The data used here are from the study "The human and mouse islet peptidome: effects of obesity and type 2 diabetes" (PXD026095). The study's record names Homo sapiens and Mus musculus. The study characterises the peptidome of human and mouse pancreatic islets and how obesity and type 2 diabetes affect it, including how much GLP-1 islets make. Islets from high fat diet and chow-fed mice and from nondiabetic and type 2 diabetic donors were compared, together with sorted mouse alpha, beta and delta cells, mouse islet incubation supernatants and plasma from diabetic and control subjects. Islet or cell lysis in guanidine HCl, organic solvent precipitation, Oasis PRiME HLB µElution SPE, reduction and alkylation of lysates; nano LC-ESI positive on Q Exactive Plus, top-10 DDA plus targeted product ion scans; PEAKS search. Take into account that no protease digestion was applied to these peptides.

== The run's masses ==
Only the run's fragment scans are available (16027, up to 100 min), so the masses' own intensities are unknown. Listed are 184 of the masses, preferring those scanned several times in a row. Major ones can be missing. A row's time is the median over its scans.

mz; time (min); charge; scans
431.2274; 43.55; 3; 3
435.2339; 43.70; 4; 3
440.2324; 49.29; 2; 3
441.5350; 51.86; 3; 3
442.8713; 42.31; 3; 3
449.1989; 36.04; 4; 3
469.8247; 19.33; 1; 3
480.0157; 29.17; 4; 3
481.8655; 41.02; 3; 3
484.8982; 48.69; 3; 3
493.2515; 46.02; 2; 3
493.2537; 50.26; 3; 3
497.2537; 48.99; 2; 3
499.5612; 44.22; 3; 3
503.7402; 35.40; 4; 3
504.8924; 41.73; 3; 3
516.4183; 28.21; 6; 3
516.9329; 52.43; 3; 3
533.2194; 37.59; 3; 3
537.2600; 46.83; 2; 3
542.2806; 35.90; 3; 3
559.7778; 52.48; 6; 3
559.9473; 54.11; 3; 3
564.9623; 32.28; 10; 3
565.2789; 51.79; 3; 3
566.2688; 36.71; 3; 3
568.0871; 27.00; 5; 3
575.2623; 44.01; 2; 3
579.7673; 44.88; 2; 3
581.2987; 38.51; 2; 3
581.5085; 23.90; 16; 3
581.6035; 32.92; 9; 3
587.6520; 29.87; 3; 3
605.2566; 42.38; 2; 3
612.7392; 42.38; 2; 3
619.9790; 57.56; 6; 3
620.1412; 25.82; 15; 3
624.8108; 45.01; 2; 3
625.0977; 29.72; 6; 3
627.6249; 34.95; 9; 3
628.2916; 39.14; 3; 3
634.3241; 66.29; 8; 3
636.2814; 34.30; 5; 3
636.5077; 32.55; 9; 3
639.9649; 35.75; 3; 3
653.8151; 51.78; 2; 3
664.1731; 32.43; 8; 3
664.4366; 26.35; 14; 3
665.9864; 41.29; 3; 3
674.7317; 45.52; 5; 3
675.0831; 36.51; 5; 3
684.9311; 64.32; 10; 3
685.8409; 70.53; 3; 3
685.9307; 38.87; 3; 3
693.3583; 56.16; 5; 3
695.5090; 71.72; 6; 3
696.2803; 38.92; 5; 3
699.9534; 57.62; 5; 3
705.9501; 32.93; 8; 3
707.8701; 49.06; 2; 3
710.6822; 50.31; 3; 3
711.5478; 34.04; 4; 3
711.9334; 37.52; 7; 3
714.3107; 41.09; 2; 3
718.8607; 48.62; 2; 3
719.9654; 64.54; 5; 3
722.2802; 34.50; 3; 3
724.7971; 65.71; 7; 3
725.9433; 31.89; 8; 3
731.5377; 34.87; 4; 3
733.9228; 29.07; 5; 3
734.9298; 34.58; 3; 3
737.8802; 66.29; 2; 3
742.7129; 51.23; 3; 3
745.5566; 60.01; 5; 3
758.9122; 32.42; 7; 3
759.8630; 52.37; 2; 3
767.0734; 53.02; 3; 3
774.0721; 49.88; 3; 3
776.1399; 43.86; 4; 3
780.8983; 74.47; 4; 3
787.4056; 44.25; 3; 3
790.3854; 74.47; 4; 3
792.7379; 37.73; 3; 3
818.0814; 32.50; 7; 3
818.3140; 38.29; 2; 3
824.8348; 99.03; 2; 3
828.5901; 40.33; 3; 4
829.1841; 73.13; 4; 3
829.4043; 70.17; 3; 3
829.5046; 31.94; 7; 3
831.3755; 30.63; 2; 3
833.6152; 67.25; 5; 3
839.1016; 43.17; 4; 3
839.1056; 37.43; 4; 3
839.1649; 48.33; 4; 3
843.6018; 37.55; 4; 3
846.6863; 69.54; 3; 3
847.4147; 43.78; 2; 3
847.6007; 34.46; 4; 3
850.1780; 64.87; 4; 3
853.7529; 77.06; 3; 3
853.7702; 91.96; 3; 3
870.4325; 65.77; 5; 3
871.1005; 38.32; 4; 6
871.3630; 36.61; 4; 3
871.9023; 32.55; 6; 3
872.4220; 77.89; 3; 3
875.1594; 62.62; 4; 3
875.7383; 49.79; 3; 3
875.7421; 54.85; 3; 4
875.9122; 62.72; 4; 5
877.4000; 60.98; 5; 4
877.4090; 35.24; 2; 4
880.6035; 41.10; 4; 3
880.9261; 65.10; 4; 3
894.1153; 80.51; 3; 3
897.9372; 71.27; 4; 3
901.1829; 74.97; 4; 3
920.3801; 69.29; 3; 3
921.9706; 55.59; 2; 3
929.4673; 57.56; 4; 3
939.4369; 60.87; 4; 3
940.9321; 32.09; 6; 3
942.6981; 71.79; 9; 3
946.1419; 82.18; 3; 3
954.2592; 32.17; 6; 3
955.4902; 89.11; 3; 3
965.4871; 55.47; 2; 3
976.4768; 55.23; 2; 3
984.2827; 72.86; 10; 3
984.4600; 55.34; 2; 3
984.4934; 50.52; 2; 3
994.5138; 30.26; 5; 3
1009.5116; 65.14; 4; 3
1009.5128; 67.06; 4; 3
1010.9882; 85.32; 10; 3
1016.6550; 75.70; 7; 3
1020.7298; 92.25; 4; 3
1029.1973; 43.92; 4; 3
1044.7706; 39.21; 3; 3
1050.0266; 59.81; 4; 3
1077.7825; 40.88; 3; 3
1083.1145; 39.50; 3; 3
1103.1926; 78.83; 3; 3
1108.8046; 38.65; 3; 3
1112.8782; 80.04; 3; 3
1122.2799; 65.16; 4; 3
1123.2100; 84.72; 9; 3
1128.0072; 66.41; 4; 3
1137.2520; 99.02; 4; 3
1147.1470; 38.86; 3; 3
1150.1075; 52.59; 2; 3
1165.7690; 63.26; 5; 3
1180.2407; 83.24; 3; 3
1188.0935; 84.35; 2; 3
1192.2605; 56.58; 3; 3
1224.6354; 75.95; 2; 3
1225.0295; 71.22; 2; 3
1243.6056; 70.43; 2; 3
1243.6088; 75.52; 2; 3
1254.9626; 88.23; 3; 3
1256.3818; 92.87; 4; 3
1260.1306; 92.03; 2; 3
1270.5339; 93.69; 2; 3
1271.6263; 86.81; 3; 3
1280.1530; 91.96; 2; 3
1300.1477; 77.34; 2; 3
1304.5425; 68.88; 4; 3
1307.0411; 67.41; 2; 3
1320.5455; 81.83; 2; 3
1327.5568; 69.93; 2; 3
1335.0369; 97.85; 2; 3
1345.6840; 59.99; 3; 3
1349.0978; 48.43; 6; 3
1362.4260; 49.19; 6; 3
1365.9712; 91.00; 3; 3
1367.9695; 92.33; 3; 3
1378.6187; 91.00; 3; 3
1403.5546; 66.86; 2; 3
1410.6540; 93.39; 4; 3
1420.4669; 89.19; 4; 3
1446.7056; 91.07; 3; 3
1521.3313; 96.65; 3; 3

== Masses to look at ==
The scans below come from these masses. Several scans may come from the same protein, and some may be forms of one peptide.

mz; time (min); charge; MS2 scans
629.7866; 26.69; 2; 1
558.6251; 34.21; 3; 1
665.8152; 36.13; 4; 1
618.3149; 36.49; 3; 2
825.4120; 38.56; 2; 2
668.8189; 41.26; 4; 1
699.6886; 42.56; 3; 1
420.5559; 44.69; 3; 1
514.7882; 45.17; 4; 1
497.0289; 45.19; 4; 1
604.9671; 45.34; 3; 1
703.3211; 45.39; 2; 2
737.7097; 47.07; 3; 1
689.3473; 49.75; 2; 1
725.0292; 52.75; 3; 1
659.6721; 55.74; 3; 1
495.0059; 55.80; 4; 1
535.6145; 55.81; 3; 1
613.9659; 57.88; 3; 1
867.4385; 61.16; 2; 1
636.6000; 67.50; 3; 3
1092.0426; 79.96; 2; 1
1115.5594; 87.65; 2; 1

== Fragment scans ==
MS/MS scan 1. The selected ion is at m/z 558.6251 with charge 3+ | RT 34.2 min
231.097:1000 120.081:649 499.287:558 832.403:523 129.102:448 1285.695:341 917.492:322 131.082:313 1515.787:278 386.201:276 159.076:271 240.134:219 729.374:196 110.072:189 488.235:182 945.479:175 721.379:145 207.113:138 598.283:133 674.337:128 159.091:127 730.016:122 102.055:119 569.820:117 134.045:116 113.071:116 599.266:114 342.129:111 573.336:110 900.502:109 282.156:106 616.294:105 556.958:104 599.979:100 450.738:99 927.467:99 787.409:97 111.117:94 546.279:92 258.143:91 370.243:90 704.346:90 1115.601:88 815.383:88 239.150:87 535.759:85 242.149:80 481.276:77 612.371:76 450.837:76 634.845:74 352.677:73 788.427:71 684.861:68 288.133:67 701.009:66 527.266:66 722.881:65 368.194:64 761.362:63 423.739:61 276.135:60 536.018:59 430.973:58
Putative peptide: ASFQRNQLLQKEPD
Certainty: high
Source protein: Secretogranin-2 (Scg2, Q03517, Mus musculus)
Peak labels: 134.045: y1+, 231.097: y2+, 488.235: y4+, 616.294: y5+, 729.374: y6+, 684.861: y11++, 1515.787: y12+, 159.076: b2+, 704.346: b6+, 352.677: b6++, 832.403: b7+, 945.479: b8+, 342.129: y3-H2O+, 598.283: y5-H2O+, 599.266: y5-NH3+, 288.133: b3-H2O+, 815.383: b7-NH3+, 131.082: a2+, 917.492: a8+, 240.134: KE-H2O internal, 242.149: QL internal, 258.143: KE internal, 276.135: FQ internal, 368.194: QKE-H2O internal, 370.243: LQK internal, 386.201: QKE internal, 499.287: LQKE internal, 527.266: QRNQ internal, 546.279: FQRN internal, 102.055: E immonium, 120.081: F immonium

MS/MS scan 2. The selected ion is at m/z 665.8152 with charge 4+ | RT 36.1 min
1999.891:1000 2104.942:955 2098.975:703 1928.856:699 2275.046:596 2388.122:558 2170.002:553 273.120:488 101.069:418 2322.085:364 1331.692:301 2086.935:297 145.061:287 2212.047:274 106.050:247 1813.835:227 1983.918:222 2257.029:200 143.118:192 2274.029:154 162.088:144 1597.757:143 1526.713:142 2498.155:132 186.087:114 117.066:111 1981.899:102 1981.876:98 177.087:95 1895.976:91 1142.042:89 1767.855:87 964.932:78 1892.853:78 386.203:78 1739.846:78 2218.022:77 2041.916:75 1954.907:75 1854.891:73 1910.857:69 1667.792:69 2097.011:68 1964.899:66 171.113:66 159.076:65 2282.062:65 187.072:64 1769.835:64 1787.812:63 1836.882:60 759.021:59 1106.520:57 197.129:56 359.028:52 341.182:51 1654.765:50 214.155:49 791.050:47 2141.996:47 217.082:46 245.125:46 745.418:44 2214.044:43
Putative peptide: SGQLGLPDEENRRESKDQLSEDAS
Certainty: fairly high
Source protein: Secretogranin-2 (Scg2, Q03517, Mus musculus)
Peak labels: 106.050: y1+, 177.087: y2+, 1892.853: y16+, 2104.942: y18+, 2218.022: y19+, 2275.046: y20+, 759.021: y20+++, 2388.122: y21+, 145.061: b2+, 273.120: b3+, 386.203: b4+, 159.076: y2-H2O+, 2086.935: y18-H2O+, 2257.029: y20-H2O+, 117.066: a2+, 245.125: a3+

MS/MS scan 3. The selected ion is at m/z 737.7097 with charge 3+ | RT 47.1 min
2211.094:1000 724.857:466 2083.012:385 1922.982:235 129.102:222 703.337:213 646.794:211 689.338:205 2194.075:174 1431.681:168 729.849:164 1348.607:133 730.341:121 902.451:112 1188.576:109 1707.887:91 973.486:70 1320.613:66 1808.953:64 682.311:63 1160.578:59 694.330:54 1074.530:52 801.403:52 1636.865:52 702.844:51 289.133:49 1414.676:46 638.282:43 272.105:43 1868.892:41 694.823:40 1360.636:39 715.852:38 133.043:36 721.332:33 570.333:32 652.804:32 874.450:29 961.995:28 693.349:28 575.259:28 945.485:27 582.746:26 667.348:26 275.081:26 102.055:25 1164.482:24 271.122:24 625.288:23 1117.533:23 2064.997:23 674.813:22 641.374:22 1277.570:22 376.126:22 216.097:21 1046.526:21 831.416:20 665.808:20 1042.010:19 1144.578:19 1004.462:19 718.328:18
Putative peptide: KC[+57.0215]NTATC[+57.0215]ATQRLANFLVRS
Certainty: fairly high
Source protein: Islet amyloid polypeptide (Iapp, P12968, Mus musculus)
Peak labels: 1636.865: y14+, 1707.887: y15+, 1808.953: y16+, 1922.982: y17+, 961.995: y17++, 2083.012: y18+, 1042.010: y18++, 289.133: b2+, 575.259: b5+, 646.794: b11++, 703.337: b12++, 2064.997: y18-H2O+, 271.122: b2-H2O+, 272.105: b2-NH3+, 638.282: b11-NH3++, 694.330: b12-H2O++, 694.823: b12-NH3++, 729.849: b13-H2O++, 730.341: b13-NH3++, 2211.094: precursor+, 376.126: C[+57.0215]NT internal, 133.043: C(cam) immonium

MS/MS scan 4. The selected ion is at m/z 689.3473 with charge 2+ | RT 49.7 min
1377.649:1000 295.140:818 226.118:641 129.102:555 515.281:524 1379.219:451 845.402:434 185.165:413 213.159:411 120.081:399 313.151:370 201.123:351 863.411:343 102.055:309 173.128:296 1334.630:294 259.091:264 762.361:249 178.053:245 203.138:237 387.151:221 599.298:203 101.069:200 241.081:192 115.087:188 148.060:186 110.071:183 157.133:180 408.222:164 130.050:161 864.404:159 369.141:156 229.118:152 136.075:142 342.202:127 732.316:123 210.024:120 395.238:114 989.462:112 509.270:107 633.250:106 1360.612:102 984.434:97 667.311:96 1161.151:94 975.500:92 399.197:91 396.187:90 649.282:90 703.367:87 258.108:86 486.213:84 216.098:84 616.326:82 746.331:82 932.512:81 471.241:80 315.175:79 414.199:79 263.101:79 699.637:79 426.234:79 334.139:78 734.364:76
Putative peptide: IVEEQYTPQSLA
Certainty: high
Source protein: Secretogranin-2 (Scg2, Q03517, Mus musculus)
Peak labels: 203.138: y2+, 515.281: y5+, 616.326: y6+, 213.159: b2+, 342.202: b3+, 471.241: b4+, 599.298: b5+, 762.361: b6+, 863.411: b7+, 845.402: b7-H2O+, 185.165: a2+, 734.364: a6+, 295.140: PQS-H2O internal, 313.151: PQS internal, 369.141: EEQ-H2O internal, 387.151: EEQ internal, 414.199: TPQS internal, 426.234: PQSL internal, 101.069: Q immonium, 102.055: E immonium, 136.075: Y immonium

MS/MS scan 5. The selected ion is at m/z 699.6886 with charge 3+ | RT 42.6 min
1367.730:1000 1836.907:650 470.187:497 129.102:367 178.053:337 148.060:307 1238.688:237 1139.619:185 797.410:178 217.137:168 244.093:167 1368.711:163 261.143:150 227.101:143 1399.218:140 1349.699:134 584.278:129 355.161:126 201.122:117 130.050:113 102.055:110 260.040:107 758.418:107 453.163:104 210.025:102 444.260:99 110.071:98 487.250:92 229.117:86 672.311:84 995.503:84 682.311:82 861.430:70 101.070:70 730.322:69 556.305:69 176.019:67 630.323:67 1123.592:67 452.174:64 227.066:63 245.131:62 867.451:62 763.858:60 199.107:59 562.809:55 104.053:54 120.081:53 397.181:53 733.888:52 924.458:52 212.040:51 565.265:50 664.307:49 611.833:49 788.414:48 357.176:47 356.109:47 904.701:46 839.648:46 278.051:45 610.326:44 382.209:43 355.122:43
Putative peptide: MLKAGEKPNGLVEPEQDLE
Certainty: high
Source protein: Secretogranin-2 (Scg2, Q03517, Mus musculus)
Peak labels: 148.060: y1+, 261.143: y2+, 730.322: y6+, 245.131: b2+, 444.260: b4+, 630.323: b6+, 758.418: b7+, 1139.619: b11+, 1238.688: b12+, 1367.730: b13+, 797.410: b15++, 1836.907: b17+, 130.050: y1-H2O+, 788.414: b15-H2O++, 217.137: a2+, 199.107: EP-CO internal, 201.122: VE-CO internal, 227.101: EP internal, 229.117: VE internal, 244.093: QD internal, 355.161: PEQ internal, 357.176: QDL internal, 382.209: PNGL internal, 470.187: PEQD internal, 101.070: Q immonium, 102.055: E immonium, 104.053: M immonium

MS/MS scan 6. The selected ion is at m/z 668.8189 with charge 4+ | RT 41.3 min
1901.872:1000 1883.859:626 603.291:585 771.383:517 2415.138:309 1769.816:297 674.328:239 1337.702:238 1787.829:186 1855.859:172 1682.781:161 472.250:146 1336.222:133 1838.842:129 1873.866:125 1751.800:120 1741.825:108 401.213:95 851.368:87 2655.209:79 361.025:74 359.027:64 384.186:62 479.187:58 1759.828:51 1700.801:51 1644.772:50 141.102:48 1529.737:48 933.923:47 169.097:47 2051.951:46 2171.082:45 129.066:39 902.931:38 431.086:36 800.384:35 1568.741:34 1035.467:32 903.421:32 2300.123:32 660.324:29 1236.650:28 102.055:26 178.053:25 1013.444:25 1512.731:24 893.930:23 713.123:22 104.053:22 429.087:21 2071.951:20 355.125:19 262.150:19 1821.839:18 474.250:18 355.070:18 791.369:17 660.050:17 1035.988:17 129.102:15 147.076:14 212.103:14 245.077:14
Putative peptide: EQDEMRLELQRSANSNPAMAPRE
Certainty: fairly high
Source protein: Somatostatin (Sst, P60041, Mus musculus)
Peak labels: 401.213: y3+, 472.250: y4+, 603.291: y5+, 674.328: y6+, 771.383: y7+, 2171.082: y19+, 2300.123: y20+, 2415.138: y21+, 1700.801: b14+, 1787.829: b15+, 1901.872: b16+, 384.186: y3-NH3+, 355.125: b3-H2O+, 1568.741: b13-H2O+, 1682.781: b14-H2O+, 1769.816: b15-H2O+, 1883.859: b16-H2O+, 2051.951: b18-H2O+, 102.055: a1+, 1759.828: a15+, 1873.866: a16+, 141.102: PA-CO internal, 169.097: PA internal, 212.103: NP internal, 245.077: DE internal, 104.053: M immonium

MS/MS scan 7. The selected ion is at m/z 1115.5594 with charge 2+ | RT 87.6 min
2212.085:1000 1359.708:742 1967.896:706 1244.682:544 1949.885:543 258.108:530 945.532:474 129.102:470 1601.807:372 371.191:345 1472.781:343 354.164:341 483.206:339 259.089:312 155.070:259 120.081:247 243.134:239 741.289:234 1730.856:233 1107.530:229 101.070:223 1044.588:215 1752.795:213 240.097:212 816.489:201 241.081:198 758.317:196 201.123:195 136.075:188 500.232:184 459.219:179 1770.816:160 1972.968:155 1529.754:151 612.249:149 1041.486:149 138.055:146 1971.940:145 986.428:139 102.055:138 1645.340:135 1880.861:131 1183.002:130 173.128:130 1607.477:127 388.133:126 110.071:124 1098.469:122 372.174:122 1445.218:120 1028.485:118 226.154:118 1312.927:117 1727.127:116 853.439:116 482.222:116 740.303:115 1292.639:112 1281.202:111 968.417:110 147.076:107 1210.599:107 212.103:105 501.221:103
Putative peptide: QELEEELDEAVERSLQSIL
Certainty: high
Source protein: Neuroendocrine convertase 2 (Pcsk2, P21661, Mus musculus)
Peak labels: 816.489: y7+, 945.532: y8+, 1044.588: y9+, 1244.682: y11+, 1359.708: y12+, 1472.781: y13+, 1601.807: y14+, 1730.856: y15+, 1972.968: y17+, 258.108: b2+, 371.191: b3+, 500.232: b4+, 758.317: b6+, 986.428: b8+, 1770.816: b15+, 240.097: b2-H2O+, 241.081: b2-NH3+, 354.164: b3-NH3+, 482.222: b4-H2O+, 483.206: b4-NH3+, 612.249: b5-NH3+, 740.303: b6-H2O+, 741.289: b6-NH3+, 968.417: b8-H2O+, 1752.795: b15-H2O+, 1880.861: b16-H2O+, 1967.896: b17-H2O+, 1041.486: b18-NH3++, 101.070: a1+, 173.128: SL-CO internal, 201.123: SL internal, 243.134: EL internal, 259.089: EE internal, 372.174: ELE internal, 388.133: EEE internal, 102.055: E immonium

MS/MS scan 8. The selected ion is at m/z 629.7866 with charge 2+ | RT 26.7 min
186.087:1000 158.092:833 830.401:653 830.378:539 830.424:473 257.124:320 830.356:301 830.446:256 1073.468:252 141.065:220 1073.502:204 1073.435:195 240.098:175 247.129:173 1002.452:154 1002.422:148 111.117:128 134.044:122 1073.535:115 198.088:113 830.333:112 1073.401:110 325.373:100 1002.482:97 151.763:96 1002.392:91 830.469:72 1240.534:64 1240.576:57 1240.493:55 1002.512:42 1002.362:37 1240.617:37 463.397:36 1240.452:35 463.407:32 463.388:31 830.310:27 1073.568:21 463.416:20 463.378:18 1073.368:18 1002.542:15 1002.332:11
Putative peptide: NAAGDPNRESLD
Certainty: fairly high
Source protein: Islet amyloid polypeptide (Iapp, P12968, Mus musculus)
Peak labels: 134.044: y1+, 247.129: y2+, 830.401: y7+, 1002.452: y9+, 1073.502: y10+, 186.087: b2+, 257.124: b3+, 240.098: b3-NH3+, 158.092: a2+

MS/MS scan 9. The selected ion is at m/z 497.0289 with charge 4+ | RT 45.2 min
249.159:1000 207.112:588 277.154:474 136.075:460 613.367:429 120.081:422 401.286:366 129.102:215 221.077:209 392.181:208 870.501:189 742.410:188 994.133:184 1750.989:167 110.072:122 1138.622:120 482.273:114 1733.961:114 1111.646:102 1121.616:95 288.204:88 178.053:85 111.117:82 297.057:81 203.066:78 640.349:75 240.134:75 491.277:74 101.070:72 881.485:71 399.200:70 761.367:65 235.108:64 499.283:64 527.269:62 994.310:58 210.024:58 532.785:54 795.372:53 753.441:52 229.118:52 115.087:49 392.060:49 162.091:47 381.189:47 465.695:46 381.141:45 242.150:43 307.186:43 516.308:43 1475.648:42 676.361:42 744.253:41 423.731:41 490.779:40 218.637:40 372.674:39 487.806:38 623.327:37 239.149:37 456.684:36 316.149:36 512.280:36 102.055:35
Putative peptide: SFQRNQLLQKEPDLRL
Certainty: high
Source protein: Secretogranin-2 (Scg2, Q03517, Mus musculus)
Peak labels: 288.204: y2+, 401.286: y3+, 516.308: y4+, 613.367: y5+, 307.186: y5++, 742.410: y6+, 870.501: y7+, 1111.646: y9+, 1750.989: y14+, 235.108: b2+, 761.367: b6+, 381.189: b6++, 499.283: y4-NH3+, 490.779: y8-H2O++, 491.277: y8-NH3++, 1733.961: y14-NH3+, 372.674: b6-NH3++, 207.112: a2+, 482.273: PDLR internal, 527.269: QRNQ internal, 101.070: Q immonium, 102.055: E immonium, 120.081: F immonium

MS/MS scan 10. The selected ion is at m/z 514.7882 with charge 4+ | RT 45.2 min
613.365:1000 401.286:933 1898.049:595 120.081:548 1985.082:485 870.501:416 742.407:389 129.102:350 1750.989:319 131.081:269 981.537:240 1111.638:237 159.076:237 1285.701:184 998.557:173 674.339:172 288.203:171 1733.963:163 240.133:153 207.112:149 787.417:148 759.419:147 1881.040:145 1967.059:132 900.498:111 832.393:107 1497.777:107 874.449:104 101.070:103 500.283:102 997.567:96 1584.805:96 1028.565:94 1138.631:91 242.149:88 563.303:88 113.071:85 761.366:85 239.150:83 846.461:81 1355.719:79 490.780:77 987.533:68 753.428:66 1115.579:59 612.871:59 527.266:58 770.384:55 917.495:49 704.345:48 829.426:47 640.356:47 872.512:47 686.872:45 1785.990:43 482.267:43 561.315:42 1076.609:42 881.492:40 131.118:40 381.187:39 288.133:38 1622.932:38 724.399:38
Against scan 9, the neutral mass is about 71.04 Da heavier. The peaks in common include that scan's y2+, y3+, y5+, y6+, y7+, y9+ and y14+. Shifted by that mass: that scan's b6+ to 832.393 (b7+ here).
Putative peptide: ASFQRNQLLQKEPDLRL
Certainty: high
Source protein: Secretogranin-2 (Scg2, Q03517, Mus musculus)
Peak labels: 288.203: y2+, 401.286: y3+, 613.365: y5+, 742.407: y6+, 870.501: y7+, 998.557: y8+, 1111.638: y9+, 612.871: y10++, 1622.932: y13+, 1750.989: y14+, 1898.049: y15+, 1985.082: y16+, 159.076: b2+, 704.345: b6+, 832.393: b7+, 724.399: y6-H2O+, 981.537: y8-NH3+, 490.780: y8-H2O++, 1733.963: y14-NH3+, 1881.040: y15-NH3+, 1967.059: y16-H2O+, 288.133: b3-H2O+, 131.081: a2+, 1028.565: precursor++, 242.149: QL internal, 482.267: PDLR internal, 527.266: QRNQ internal, 101.070: Q immonium, 120.081: F immonium

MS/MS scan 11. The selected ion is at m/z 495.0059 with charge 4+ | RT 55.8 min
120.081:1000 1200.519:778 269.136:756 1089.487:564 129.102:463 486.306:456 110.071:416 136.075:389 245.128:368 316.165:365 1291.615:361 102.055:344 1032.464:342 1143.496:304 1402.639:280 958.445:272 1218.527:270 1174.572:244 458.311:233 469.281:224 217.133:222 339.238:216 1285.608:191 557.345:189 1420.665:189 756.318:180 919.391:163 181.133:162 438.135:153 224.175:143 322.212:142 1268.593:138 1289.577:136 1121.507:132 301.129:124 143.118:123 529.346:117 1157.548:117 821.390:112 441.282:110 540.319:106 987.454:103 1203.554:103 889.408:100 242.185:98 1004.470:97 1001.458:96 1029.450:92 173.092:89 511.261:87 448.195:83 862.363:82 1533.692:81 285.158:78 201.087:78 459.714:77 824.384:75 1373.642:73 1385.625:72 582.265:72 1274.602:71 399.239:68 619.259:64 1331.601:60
Putative peptide: KLPFAEGLYHFYHNGLA
Certainty: high
Source protein: Neuroendocrine convertase 2 (Pcsk2, P21661, Mus musculus)
Peak labels: 511.261: y5+, 821.390: y7+, 958.445: y8+, 1121.507: y9+, 1291.615: y11+, 1420.665: y12+, 242.185: b2+, 339.238: b3+, 486.306: b4+, 557.345: b5+, 1274.602: y11-NH3+, 1402.639: y12-H2O+, 224.175: b2-H2O+, 322.212: b3-NH3+, 469.281: b4-NH3+, 540.319: b5-NH3+, 458.311: a4+, 529.346: a5+, 316.165: PFA internal, 448.195: YHF internal, 102.055: E immonium, 110.071: H immonium, 120.081: F immonium, 136.075: Y immonium

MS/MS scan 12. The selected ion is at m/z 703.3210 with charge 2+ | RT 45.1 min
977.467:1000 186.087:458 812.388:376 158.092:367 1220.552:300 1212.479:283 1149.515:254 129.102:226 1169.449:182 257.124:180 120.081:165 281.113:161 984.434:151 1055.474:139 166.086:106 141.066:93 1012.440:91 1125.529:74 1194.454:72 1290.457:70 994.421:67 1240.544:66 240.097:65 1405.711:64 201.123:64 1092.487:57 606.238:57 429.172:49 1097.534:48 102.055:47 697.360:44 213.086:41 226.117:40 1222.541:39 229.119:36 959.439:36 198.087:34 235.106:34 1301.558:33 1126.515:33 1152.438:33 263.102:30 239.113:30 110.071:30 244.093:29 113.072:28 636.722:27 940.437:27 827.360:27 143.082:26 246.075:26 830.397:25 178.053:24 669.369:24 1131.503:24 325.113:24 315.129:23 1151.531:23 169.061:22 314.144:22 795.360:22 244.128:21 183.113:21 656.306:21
Relative to scan 8, this peptide measures about 147.07 Da heavier. Shared peaks include scan 8's b2+ and b3+. Shifted by that mass: that scan's y1+ to 281.113 (y2+ here), y7+ to 977.467 (y8+ here), y9+ to 1149.515 (y10+ here), y10+ to 1220.552 (y11+ here).
Putative peptide: NAAGDPNRESLDF
Certainty: high
Source protein: Islet amyloid polypeptide (Iapp, P12968, Mus musculus)
Peak labels: 166.086: y1+, 281.113: y2+, 977.467: y8+, 1092.487: y9+, 1149.515: y10+, 1220.552: y11+, 186.087: b2+, 257.124: b3+, 314.144: b4+, 429.172: b5+, 1012.440: b10+, 1125.529: b11+, 1240.544: b12+, 263.102: y2-H2O+, 1131.503: y10-H2O+, 169.061: b2-NH3+, 239.113: b3-H2O+, 240.097: b3-NH3+, 1222.541: b12-H2O+, 158.092: a2+, 1097.534: a11+, 143.082: AA internal, 183.113: SL-H2O internal, 201.123: SL internal, 213.086: DP internal, 229.119: LD internal, 244.093: AGD internal, 315.129: AAGD internal, 697.360: PNRESL internal, 102.055: E immonium, 120.081: F immonium

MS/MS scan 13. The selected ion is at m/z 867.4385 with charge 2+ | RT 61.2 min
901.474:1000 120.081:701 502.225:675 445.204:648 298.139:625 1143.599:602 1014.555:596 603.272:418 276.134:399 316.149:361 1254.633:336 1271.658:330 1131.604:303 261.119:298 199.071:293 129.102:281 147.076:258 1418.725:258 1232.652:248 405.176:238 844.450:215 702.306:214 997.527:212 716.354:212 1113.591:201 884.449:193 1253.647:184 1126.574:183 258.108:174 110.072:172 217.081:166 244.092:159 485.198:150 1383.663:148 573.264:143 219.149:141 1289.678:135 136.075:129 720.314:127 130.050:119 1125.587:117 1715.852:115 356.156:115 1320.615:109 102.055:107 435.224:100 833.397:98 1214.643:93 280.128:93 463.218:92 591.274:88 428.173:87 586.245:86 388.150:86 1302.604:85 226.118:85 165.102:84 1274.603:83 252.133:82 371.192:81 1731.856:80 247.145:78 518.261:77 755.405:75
Putative peptide: ESVFQELGKLTGPSNQ
Certainty: high
Source protein: Secretogranin-2 (Scg2, Q03517, Mus musculus)
Peak labels: 147.076: y1+, 261.119: y2+, 445.204: y4+, 502.225: y5+, 603.272: y6+, 716.354: y7+, 844.450: y8+, 901.474: y9+, 1014.555: y10+, 1143.599: y11+, 1271.658: y12+, 1418.725: y13+, 217.081: b2+, 316.149: b3+, 463.218: b4+, 591.274: b5+, 720.314: b6+, 833.397: b7+, 1131.604: b10+, 1232.652: b11+, 1289.678: b12+, 130.050: y1-NH3+, 244.092: y2-NH3+, 428.173: y4-NH3+, 485.198: y5-NH3+, 586.245: y6-NH3+, 884.449: y9-NH3+, 997.527: y10-NH3+, 1125.587: y11-H2O+, 1126.574: y11-NH3+, 1253.647: y12-H2O+, 1254.633: y12-NH3+, 199.071: b2-H2O+, 298.139: b3-H2O+, 573.264: b5-H2O+, 702.306: b6-H2O+, 1113.591: b10-H2O+, 1214.643: b11-H2O+, 102.055: a1+, 435.224: a4+, 219.149: VF-CO internal, 247.145: VF internal, 258.108: QE internal, 276.134: FQ internal, 356.156: GPSN internal, 371.192: QEL internal, 405.176: FQE internal, 518.261: FQEL internal, 120.081: F immonium

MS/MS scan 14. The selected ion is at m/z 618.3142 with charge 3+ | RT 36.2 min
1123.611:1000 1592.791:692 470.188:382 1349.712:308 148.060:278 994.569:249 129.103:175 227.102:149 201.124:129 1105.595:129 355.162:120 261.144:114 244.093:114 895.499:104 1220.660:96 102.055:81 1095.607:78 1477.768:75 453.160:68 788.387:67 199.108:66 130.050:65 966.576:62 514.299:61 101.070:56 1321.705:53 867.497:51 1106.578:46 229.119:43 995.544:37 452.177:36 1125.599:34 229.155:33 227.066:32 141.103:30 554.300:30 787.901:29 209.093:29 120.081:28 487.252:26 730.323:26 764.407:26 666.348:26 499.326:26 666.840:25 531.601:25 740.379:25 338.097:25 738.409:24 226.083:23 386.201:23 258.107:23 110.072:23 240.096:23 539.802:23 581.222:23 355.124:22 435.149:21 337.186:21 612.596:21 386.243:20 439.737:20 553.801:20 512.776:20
Against scan 5, this peptide measures about 244.12 Da lighter. Recurring here: scan 5's y1+, y2+ and y6+. Moved by the same mass: scan 5's b6+ to 386.201 (b4+ here), b7+ to 514.299 (b5+ here), b11+ to 895.499 (b9+ here), b12+ to 994.569 (b10+ here), b13+ to 1123.611 (b11+ here).
Putative peptide: KAGEKPNGLVEPEQDLE
Certainty: high
Source protein: Secretogranin-2 (Scg2, Q03517, Mus musculus)
Peak labels: 148.060: y1+, 261.144: y2+, 730.323: y6+, 386.201: b4+, 514.299: b5+, 895.499: b9+, 994.569: b10+, 1123.611: b11+, 1220.660: b12+, 1349.712: b13+, 1477.768: b14+, 1592.791: b15+, 130.050: y1-H2O+, 120.081: b3-H2O++, 764.407: b8-H2O+, 439.737: b9-NH3++, 1105.595: b11-H2O+, 1106.578: b11-NH3+, 553.801: b11-NH3++, 666.348: b13-H2O++, 666.840: b13-NH3++, 787.901: b15-H2O++, 788.387: b15-NH3++, 966.576: a10+, 1321.705: a13+, 199.108: EP-CO internal, 201.124: VE-CO internal, 209.093: EP-H2O internal, 227.102: EP internal, 229.119: VE internal, 240.096: EQ-H2O internal, 244.093: QD internal, 258.107: EQ internal, 355.162: PEQ internal, 470.188: PEQD internal, 101.070: Q immonium, 102.055: E immonium

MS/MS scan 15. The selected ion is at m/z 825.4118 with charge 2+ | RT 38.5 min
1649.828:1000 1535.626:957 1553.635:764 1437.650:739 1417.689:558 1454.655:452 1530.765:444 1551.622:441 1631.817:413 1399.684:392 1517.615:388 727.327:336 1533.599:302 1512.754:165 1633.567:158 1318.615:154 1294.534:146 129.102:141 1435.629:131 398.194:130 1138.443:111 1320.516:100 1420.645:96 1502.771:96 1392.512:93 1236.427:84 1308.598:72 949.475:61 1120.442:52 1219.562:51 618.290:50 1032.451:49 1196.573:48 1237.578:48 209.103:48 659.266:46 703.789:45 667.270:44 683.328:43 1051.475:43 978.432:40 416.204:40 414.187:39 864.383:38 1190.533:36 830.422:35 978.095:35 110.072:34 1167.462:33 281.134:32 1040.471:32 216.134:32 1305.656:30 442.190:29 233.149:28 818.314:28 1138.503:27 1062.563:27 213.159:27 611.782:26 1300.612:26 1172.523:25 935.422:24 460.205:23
Putative peptide: ESKDQLSEDASKVIT
Certainty: high
Source protein: Secretogranin-2 (Scg2, Q03517, Mus musculus)
Peak labels: 233.149: y2+, 949.475: y9+, 1062.563: y10+, 1305.656: y12+, 460.205: b4+, 1032.451: b9+, 1190.533: b11+, 1318.615: b12+, 1417.689: b13+, 1530.765: b14+, 1502.771: y14-H2O+, 442.190: b4-H2O+, 683.328: b6-H2O+, 1172.523: b11-H2O+, 1300.612: b12-H2O+, 1399.684: b13-H2O+, 1512.754: b14-H2O+, 1649.828: precursor+

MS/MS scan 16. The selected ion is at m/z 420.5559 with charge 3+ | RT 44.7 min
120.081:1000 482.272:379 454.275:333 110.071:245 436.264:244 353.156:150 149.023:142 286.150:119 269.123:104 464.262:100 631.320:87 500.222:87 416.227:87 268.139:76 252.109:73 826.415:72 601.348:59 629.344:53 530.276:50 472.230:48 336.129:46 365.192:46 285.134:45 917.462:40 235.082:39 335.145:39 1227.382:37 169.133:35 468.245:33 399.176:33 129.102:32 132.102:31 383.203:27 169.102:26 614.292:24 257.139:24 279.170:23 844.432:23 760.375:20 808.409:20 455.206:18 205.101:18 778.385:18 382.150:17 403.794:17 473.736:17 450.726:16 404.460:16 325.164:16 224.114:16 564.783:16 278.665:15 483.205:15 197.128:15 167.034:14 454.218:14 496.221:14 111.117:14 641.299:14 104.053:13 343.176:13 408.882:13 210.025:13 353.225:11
Putative peptide: ERPVFTNHFL
Certainty: high
Source protein: Neuroendocrine convertase 2 (Pcsk2, P21661, Mus musculus)
Peak labels: 132.102: y1+, 279.170: y2+, 416.227: y3+, 530.276: y4+, 631.320: y5+, 778.385: y6+, 286.150: b2+, 383.203: b3+, 482.272: b4+, 629.344: b5+, 844.432: b7+, 564.783: b9++, 614.292: y5-NH3+, 760.375: y6-H2O+, 268.139: b2-H2O+, 269.123: b2-NH3+, 365.192: b3-H2O+, 464.262: b4-H2O+, 826.415: b7-H2O+, 454.275: a4+, 601.348: a5+, 169.133: PV-CO internal, 197.128: PV internal, 224.114: NH-CO internal, 252.109: NH internal, 257.139: HF-CO internal, 285.134: HF internal, 335.145: TNH-H2O internal, 353.156: TNH internal, 399.176: NHF internal, 500.222: FTNH internal, 110.071: H immonium, 120.081: F immonium

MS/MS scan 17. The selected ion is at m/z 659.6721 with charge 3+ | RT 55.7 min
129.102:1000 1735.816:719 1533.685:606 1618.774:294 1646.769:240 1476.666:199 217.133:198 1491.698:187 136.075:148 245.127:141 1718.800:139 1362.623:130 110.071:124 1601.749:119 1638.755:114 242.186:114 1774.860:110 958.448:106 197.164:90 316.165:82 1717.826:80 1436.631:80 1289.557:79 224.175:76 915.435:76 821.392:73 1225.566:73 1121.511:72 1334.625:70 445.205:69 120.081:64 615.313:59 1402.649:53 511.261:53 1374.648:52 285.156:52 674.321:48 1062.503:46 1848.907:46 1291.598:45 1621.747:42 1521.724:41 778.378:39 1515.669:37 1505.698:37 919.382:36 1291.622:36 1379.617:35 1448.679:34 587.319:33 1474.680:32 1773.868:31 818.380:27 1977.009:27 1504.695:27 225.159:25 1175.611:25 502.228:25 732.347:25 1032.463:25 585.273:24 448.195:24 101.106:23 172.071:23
Same neutral mass as scan 11, in a different charge state and at about the same time. The peaks in common include that scan's b2+, y5+, y7+, y8+, y9+ and y11+.
Putative peptide: KLPFAEGLYHFYHNGLA
Certainty: high
Source protein: Neuroendocrine convertase 2 (Pcsk2, P21661, Mus musculus)
Peak labels: 511.261: y5+, 674.321: y6+, 821.392: y7+, 958.448: y8+, 1121.511: y9+, 1291.622: y11+, 1491.698: y13+, 1638.755: y14+, 1735.816: y15+, 1848.907: y16+, 242.186: b2+, 1717.826: b14+, 1774.860: b15+, 1402.649: y12-H2O+, 1474.680: y13-NH3+, 1621.747: y14-NH3+, 1718.800: y15-NH3+, 224.175: b2-H2O+, 225.159: b2-NH3+, 101.106: a1+, 285.156: NGL internal, 316.165: PFA internal, 445.205: PFAE internal, 448.195: YHF internal, 502.228: PFAEG internal, 615.313: PFAEGL internal, 110.071: H immonium, 120.081: F immonium, 136.075: Y immonium

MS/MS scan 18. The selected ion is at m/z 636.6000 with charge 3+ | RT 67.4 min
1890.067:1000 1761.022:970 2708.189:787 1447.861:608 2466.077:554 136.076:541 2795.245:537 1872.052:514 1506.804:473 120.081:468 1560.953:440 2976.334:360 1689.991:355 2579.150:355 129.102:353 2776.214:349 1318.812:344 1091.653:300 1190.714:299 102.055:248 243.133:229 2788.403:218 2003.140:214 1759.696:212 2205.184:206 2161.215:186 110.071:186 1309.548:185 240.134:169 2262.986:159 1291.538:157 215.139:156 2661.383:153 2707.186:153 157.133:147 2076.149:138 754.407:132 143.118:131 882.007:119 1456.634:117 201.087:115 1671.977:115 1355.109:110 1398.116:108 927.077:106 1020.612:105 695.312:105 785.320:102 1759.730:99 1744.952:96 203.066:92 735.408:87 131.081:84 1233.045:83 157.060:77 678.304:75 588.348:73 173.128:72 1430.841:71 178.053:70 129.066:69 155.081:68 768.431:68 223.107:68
Putative peptide: unassigned

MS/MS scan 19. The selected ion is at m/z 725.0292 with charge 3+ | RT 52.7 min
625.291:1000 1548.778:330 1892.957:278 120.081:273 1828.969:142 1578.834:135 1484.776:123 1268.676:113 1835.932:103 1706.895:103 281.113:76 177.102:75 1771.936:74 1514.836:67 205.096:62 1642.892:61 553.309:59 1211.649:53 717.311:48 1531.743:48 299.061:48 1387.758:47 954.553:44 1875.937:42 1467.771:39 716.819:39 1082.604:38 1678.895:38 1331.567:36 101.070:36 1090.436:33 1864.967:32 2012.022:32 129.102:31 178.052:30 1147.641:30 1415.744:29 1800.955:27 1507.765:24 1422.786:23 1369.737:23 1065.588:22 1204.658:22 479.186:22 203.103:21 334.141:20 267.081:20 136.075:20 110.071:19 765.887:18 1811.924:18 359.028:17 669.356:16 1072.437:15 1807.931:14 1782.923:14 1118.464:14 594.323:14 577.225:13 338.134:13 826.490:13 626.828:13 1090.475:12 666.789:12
Putative peptide: [-17.0265]-QLERDPRIKM[+15.9949]ALQQEGFD
Certainty: fairly high
Source protein: Neuroendocrine convertase 2 (Pcsk2, P21661, Mus musculus)
Peak labels: 281.113: y2+, 338.134: y3+, 1548.778: y13+, 625.291: b5+, 669.356: b11++, 1578.834: b13+, 1706.895: b14+, 1835.932: b15+, 1892.957: b16+, 577.225: y5-H2O+, 1484.776: y13-CH4SO+, 1531.743: y13-NH3+, 765.887: y13-H2O++, 1514.836: b13-CH4SO+, 1642.892: b14-CH4SO+, 1771.936: b15-CH4SO+, 1828.969: b16-CH4SO+, 1875.937: b16-NH3+, 1678.895: a14+, 1807.931: a15+, 1864.967: a16+, 177.102: GF-CO internal, 205.096: GF internal, 334.141: EGF internal, 101.070: Q immonium, 120.081: F immonium

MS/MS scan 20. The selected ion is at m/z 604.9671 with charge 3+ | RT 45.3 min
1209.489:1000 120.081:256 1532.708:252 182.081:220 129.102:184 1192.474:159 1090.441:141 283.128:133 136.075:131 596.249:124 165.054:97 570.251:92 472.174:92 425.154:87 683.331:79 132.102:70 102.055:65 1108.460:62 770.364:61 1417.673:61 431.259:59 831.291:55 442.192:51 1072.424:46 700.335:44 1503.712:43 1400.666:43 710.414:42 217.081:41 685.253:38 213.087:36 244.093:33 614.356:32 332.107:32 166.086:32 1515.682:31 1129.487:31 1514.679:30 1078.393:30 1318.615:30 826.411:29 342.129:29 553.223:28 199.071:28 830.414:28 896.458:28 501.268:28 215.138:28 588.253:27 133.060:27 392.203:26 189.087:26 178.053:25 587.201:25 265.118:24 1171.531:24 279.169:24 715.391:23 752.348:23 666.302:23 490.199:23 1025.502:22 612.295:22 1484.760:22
Putative peptide: ESKDQLSEDASKVITY
Certainty: high
Source protein: Secretogranin-2 (Scg2, Q03517, Mus musculus)
Peak labels: 182.081: y1+, 283.128: y2+, 710.414: y6+, 896.458: y8+, 1025.502: y9+, 217.081: b2+, 588.253: b5+, 1318.615: b12+, 1417.673: b13+, 265.118: y2-H2O+, 199.071: b2-H2O+, 442.192: b4-H2O+, 570.251: b5-H2O+, 683.331: b6-H2O+, 770.364: b7-H2O+, 1400.666: b13-NH3+, 700.335: b13-H2O++, 102.055: a1+, 189.087: a2+, 332.107: SED internal, 136.075: Y immonium

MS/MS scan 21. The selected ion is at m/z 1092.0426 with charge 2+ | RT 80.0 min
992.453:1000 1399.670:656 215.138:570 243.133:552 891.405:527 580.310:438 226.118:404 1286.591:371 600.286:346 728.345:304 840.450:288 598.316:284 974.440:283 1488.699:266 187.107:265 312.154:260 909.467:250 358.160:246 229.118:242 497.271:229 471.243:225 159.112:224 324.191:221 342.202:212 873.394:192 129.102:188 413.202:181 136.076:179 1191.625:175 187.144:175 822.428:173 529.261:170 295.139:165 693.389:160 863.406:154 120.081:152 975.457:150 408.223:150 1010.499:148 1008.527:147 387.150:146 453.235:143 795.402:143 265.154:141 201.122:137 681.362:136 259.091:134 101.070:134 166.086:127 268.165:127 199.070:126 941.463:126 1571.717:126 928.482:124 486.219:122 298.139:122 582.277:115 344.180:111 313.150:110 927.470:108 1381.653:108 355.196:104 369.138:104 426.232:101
Putative peptide: EIVEEQYTPQSLATLESVF
Certainty: high
Source protein: Secretogranin-2 (Scg2, Q03517, Mus musculus)
Peak labels: 166.086: y1+, 265.154: y2+, 1191.625: y11+, 243.133: b2+, 342.202: b3+, 471.243: b4+, 600.286: b5+, 728.345: b6+, 891.405: b7+, 992.453: b8+, 324.191: b3-H2O+, 453.235: b4-H2O+, 582.277: b5-H2O+, 873.394: b7-H2O+, 974.440: b8-H2O+, 1286.591: b11-H2O+, 1399.670: b12-H2O+, 215.138: a2+, 863.406: a7+, 159.112: SV-CO internal, 187.107: SV internal, 201.122: SL internal, 226.118: PQ internal, 229.118: VE internal, 259.091: EE internal, 295.139: PQS-H2O internal, 313.150: PQS internal, 344.180: TLE internal, 358.160: VEE internal, 369.138: EEQ-H2O internal, 387.150: EEQ internal, 426.232: PQSL internal, 486.219: VEEQ internal, 497.271: PQSLA internal, 598.316: PQSLAT internal, 101.070: Q immonium, 120.081: F immonium, 136.076: Y immonium

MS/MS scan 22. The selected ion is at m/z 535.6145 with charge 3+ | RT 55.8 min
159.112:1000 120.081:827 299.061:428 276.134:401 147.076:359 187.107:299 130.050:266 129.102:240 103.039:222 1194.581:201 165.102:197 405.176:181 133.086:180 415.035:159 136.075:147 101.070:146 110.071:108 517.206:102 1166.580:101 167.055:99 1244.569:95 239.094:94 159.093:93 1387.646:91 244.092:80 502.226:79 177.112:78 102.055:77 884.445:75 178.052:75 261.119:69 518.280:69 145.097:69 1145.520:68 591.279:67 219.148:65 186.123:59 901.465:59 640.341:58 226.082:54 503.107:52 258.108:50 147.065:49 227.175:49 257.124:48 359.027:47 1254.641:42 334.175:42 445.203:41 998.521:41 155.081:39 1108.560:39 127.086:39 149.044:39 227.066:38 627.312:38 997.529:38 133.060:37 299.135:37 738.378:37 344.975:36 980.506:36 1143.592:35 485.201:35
Compared with scan 13, this peptide measures about 129.04 Da lighter. Shared peaks include that scan's y1+, y2+, y4+, y5+, y9+ and y11+. Shifted by that mass: scan 13's b3+ to 187.107 (b2+ here), b4+ to 334.175 (b3+ here), b6+ to 591.279 (b5+ here).
Putative peptide: SVFQELGKLTGPSNQ
Certainty: high
Source protein: Secretogranin-2 (Scg2, Q03517, Mus musculus)
Peak labels: 147.076: y1+, 261.119: y2+, 445.203: y4+, 502.226: y5+, 901.465: y9+, 1143.592: y11+, 187.107: b2+, 334.175: b3+, 591.279: b5+, 130.050: y1-NH3+, 244.092: y2-NH3+, 485.201: y5-NH3+, 884.445: y9-NH3+, 997.529: y10-NH3+, 1254.641: y12-NH3+, 159.112: a2+, 127.086: GP-CO internal, 155.081: GP internal, 186.123: GK internal, 258.108: QE internal, 276.134: FQ internal, 299.135: PSN internal, 405.176: FQE internal, 101.070: Q immonium, 102.055: E immonium, 120.081: F immonium

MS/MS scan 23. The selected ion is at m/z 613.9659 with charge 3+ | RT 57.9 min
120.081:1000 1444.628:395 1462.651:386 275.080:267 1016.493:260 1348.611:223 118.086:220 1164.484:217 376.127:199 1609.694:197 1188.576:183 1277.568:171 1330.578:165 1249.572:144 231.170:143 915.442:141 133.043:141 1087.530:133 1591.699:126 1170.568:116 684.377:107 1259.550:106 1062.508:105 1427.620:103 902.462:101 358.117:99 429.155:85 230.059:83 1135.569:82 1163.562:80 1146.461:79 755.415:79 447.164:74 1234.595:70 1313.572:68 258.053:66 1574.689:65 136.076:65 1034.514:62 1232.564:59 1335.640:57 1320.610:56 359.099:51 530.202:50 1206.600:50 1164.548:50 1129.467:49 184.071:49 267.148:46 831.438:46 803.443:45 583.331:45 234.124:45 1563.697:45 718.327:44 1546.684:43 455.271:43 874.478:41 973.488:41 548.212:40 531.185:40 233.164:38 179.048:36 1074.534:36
Putative peptide: C[+57.0215]NTATC[+57.0215]ATQRLANFLV
Certainty: high
Source protein: Islet amyloid polypeptide (Iapp, P12968, Mus musculus)
Peak labels: 118.086: y1+, 231.170: y2+, 275.080: b2+, 376.127: b3+, 447.164: b4+, 548.212: b5+, 1164.484: b10+, 1277.568: b11+, 1348.611: b12+, 1462.651: b13+, 258.053: b2-NH3+, 358.117: b3-H2O+, 359.099: b3-NH3+, 429.155: b4-H2O+, 530.202: b5-H2O+, 531.185: b5-NH3+, 1259.550: b11-H2O+, 1444.628: b13-H2O+, 1591.699: b14-H2O+, 133.043: a1+, 1249.572: a11+, 1320.610: a12+, 455.271: RLAN internal, 120.081: F immonium

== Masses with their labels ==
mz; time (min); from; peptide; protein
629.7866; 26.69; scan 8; NAAGDPNRESLD; Iapp
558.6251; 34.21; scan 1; ASFQRNQLLQKEPD; Scg2
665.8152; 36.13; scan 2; SGQLGLPDEENRRESKDQLSEDAS; Scg2
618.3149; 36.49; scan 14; KAGEKPNGLVEPEQDLE; Scg2
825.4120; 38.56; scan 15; ESKDQLSEDASKVIT; Scg2
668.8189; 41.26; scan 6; EQDEMRLELQRSANSNPAMAPRE; Sst
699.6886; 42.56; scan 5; MLKAGEKPNGLVEPEQDLE; Scg2
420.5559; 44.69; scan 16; ERPVFTNHFL; Pcsk2
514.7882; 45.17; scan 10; ASFQRNQLLQKEPDLRL; Scg2
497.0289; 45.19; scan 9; SFQRNQLLQKEPDLRL; Scg2
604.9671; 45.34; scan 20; ESKDQLSEDASKVITY; Scg2
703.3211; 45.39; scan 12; NAAGDPNRESLDF; Iapp
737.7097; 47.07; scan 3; KC[+57.0215]NTATC[+57.0215]ATQRLANFLVRS; Iapp
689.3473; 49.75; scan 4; IVEEQYTPQSLA; Scg2
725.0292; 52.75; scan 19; [-17.0265]-QLERDPRIKM[+15.9949]ALQQEGFD; Pcsk2
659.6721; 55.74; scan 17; KLPFAEGLYHFYHNGLA; Pcsk2
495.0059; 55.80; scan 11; KLPFAEGLYHFYHNGLA; Pcsk2
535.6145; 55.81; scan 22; SVFQELGKLTGPSNQ; Scg2
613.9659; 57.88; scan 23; C[+57.0215]NTATC[+57.0215]ATQRLANFLV; Iapp
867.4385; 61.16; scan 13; ESVFQELGKLTGPSNQ; Scg2
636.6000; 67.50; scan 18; unknown; -
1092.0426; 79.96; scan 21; EIVEEQYTPQSLATLESVF; Scg2
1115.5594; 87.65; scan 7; QELEEELDEAVERSLQSIL; Pcsk2

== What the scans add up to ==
- Scans 1, 2, 4, 5, 9, 10, 13, 14, 15, 20, 21 and 22: 12 peptides of Secretogranin-2 (Scg2, Q03517, Mus musculus). These scans cover residues 28-44, 186-216, 287-315 and 370-388 of its 617 residues.
- Scans 3, 8, 12 and 23: 4 peptides of Islet amyloid polypeptide (Iapp, P12968, Mus musculus). These scans cover residues 38-56 and 78-90 of its 93 residues.
- Scans 7, 11, 16, 17 and 19: 4 peptides of Neuroendocrine convertase 2 (Pcsk2, P21661, Mus musculus). These scans cover residues 25-34, 58-74, 87-104 and 616-634 of its 637 residues.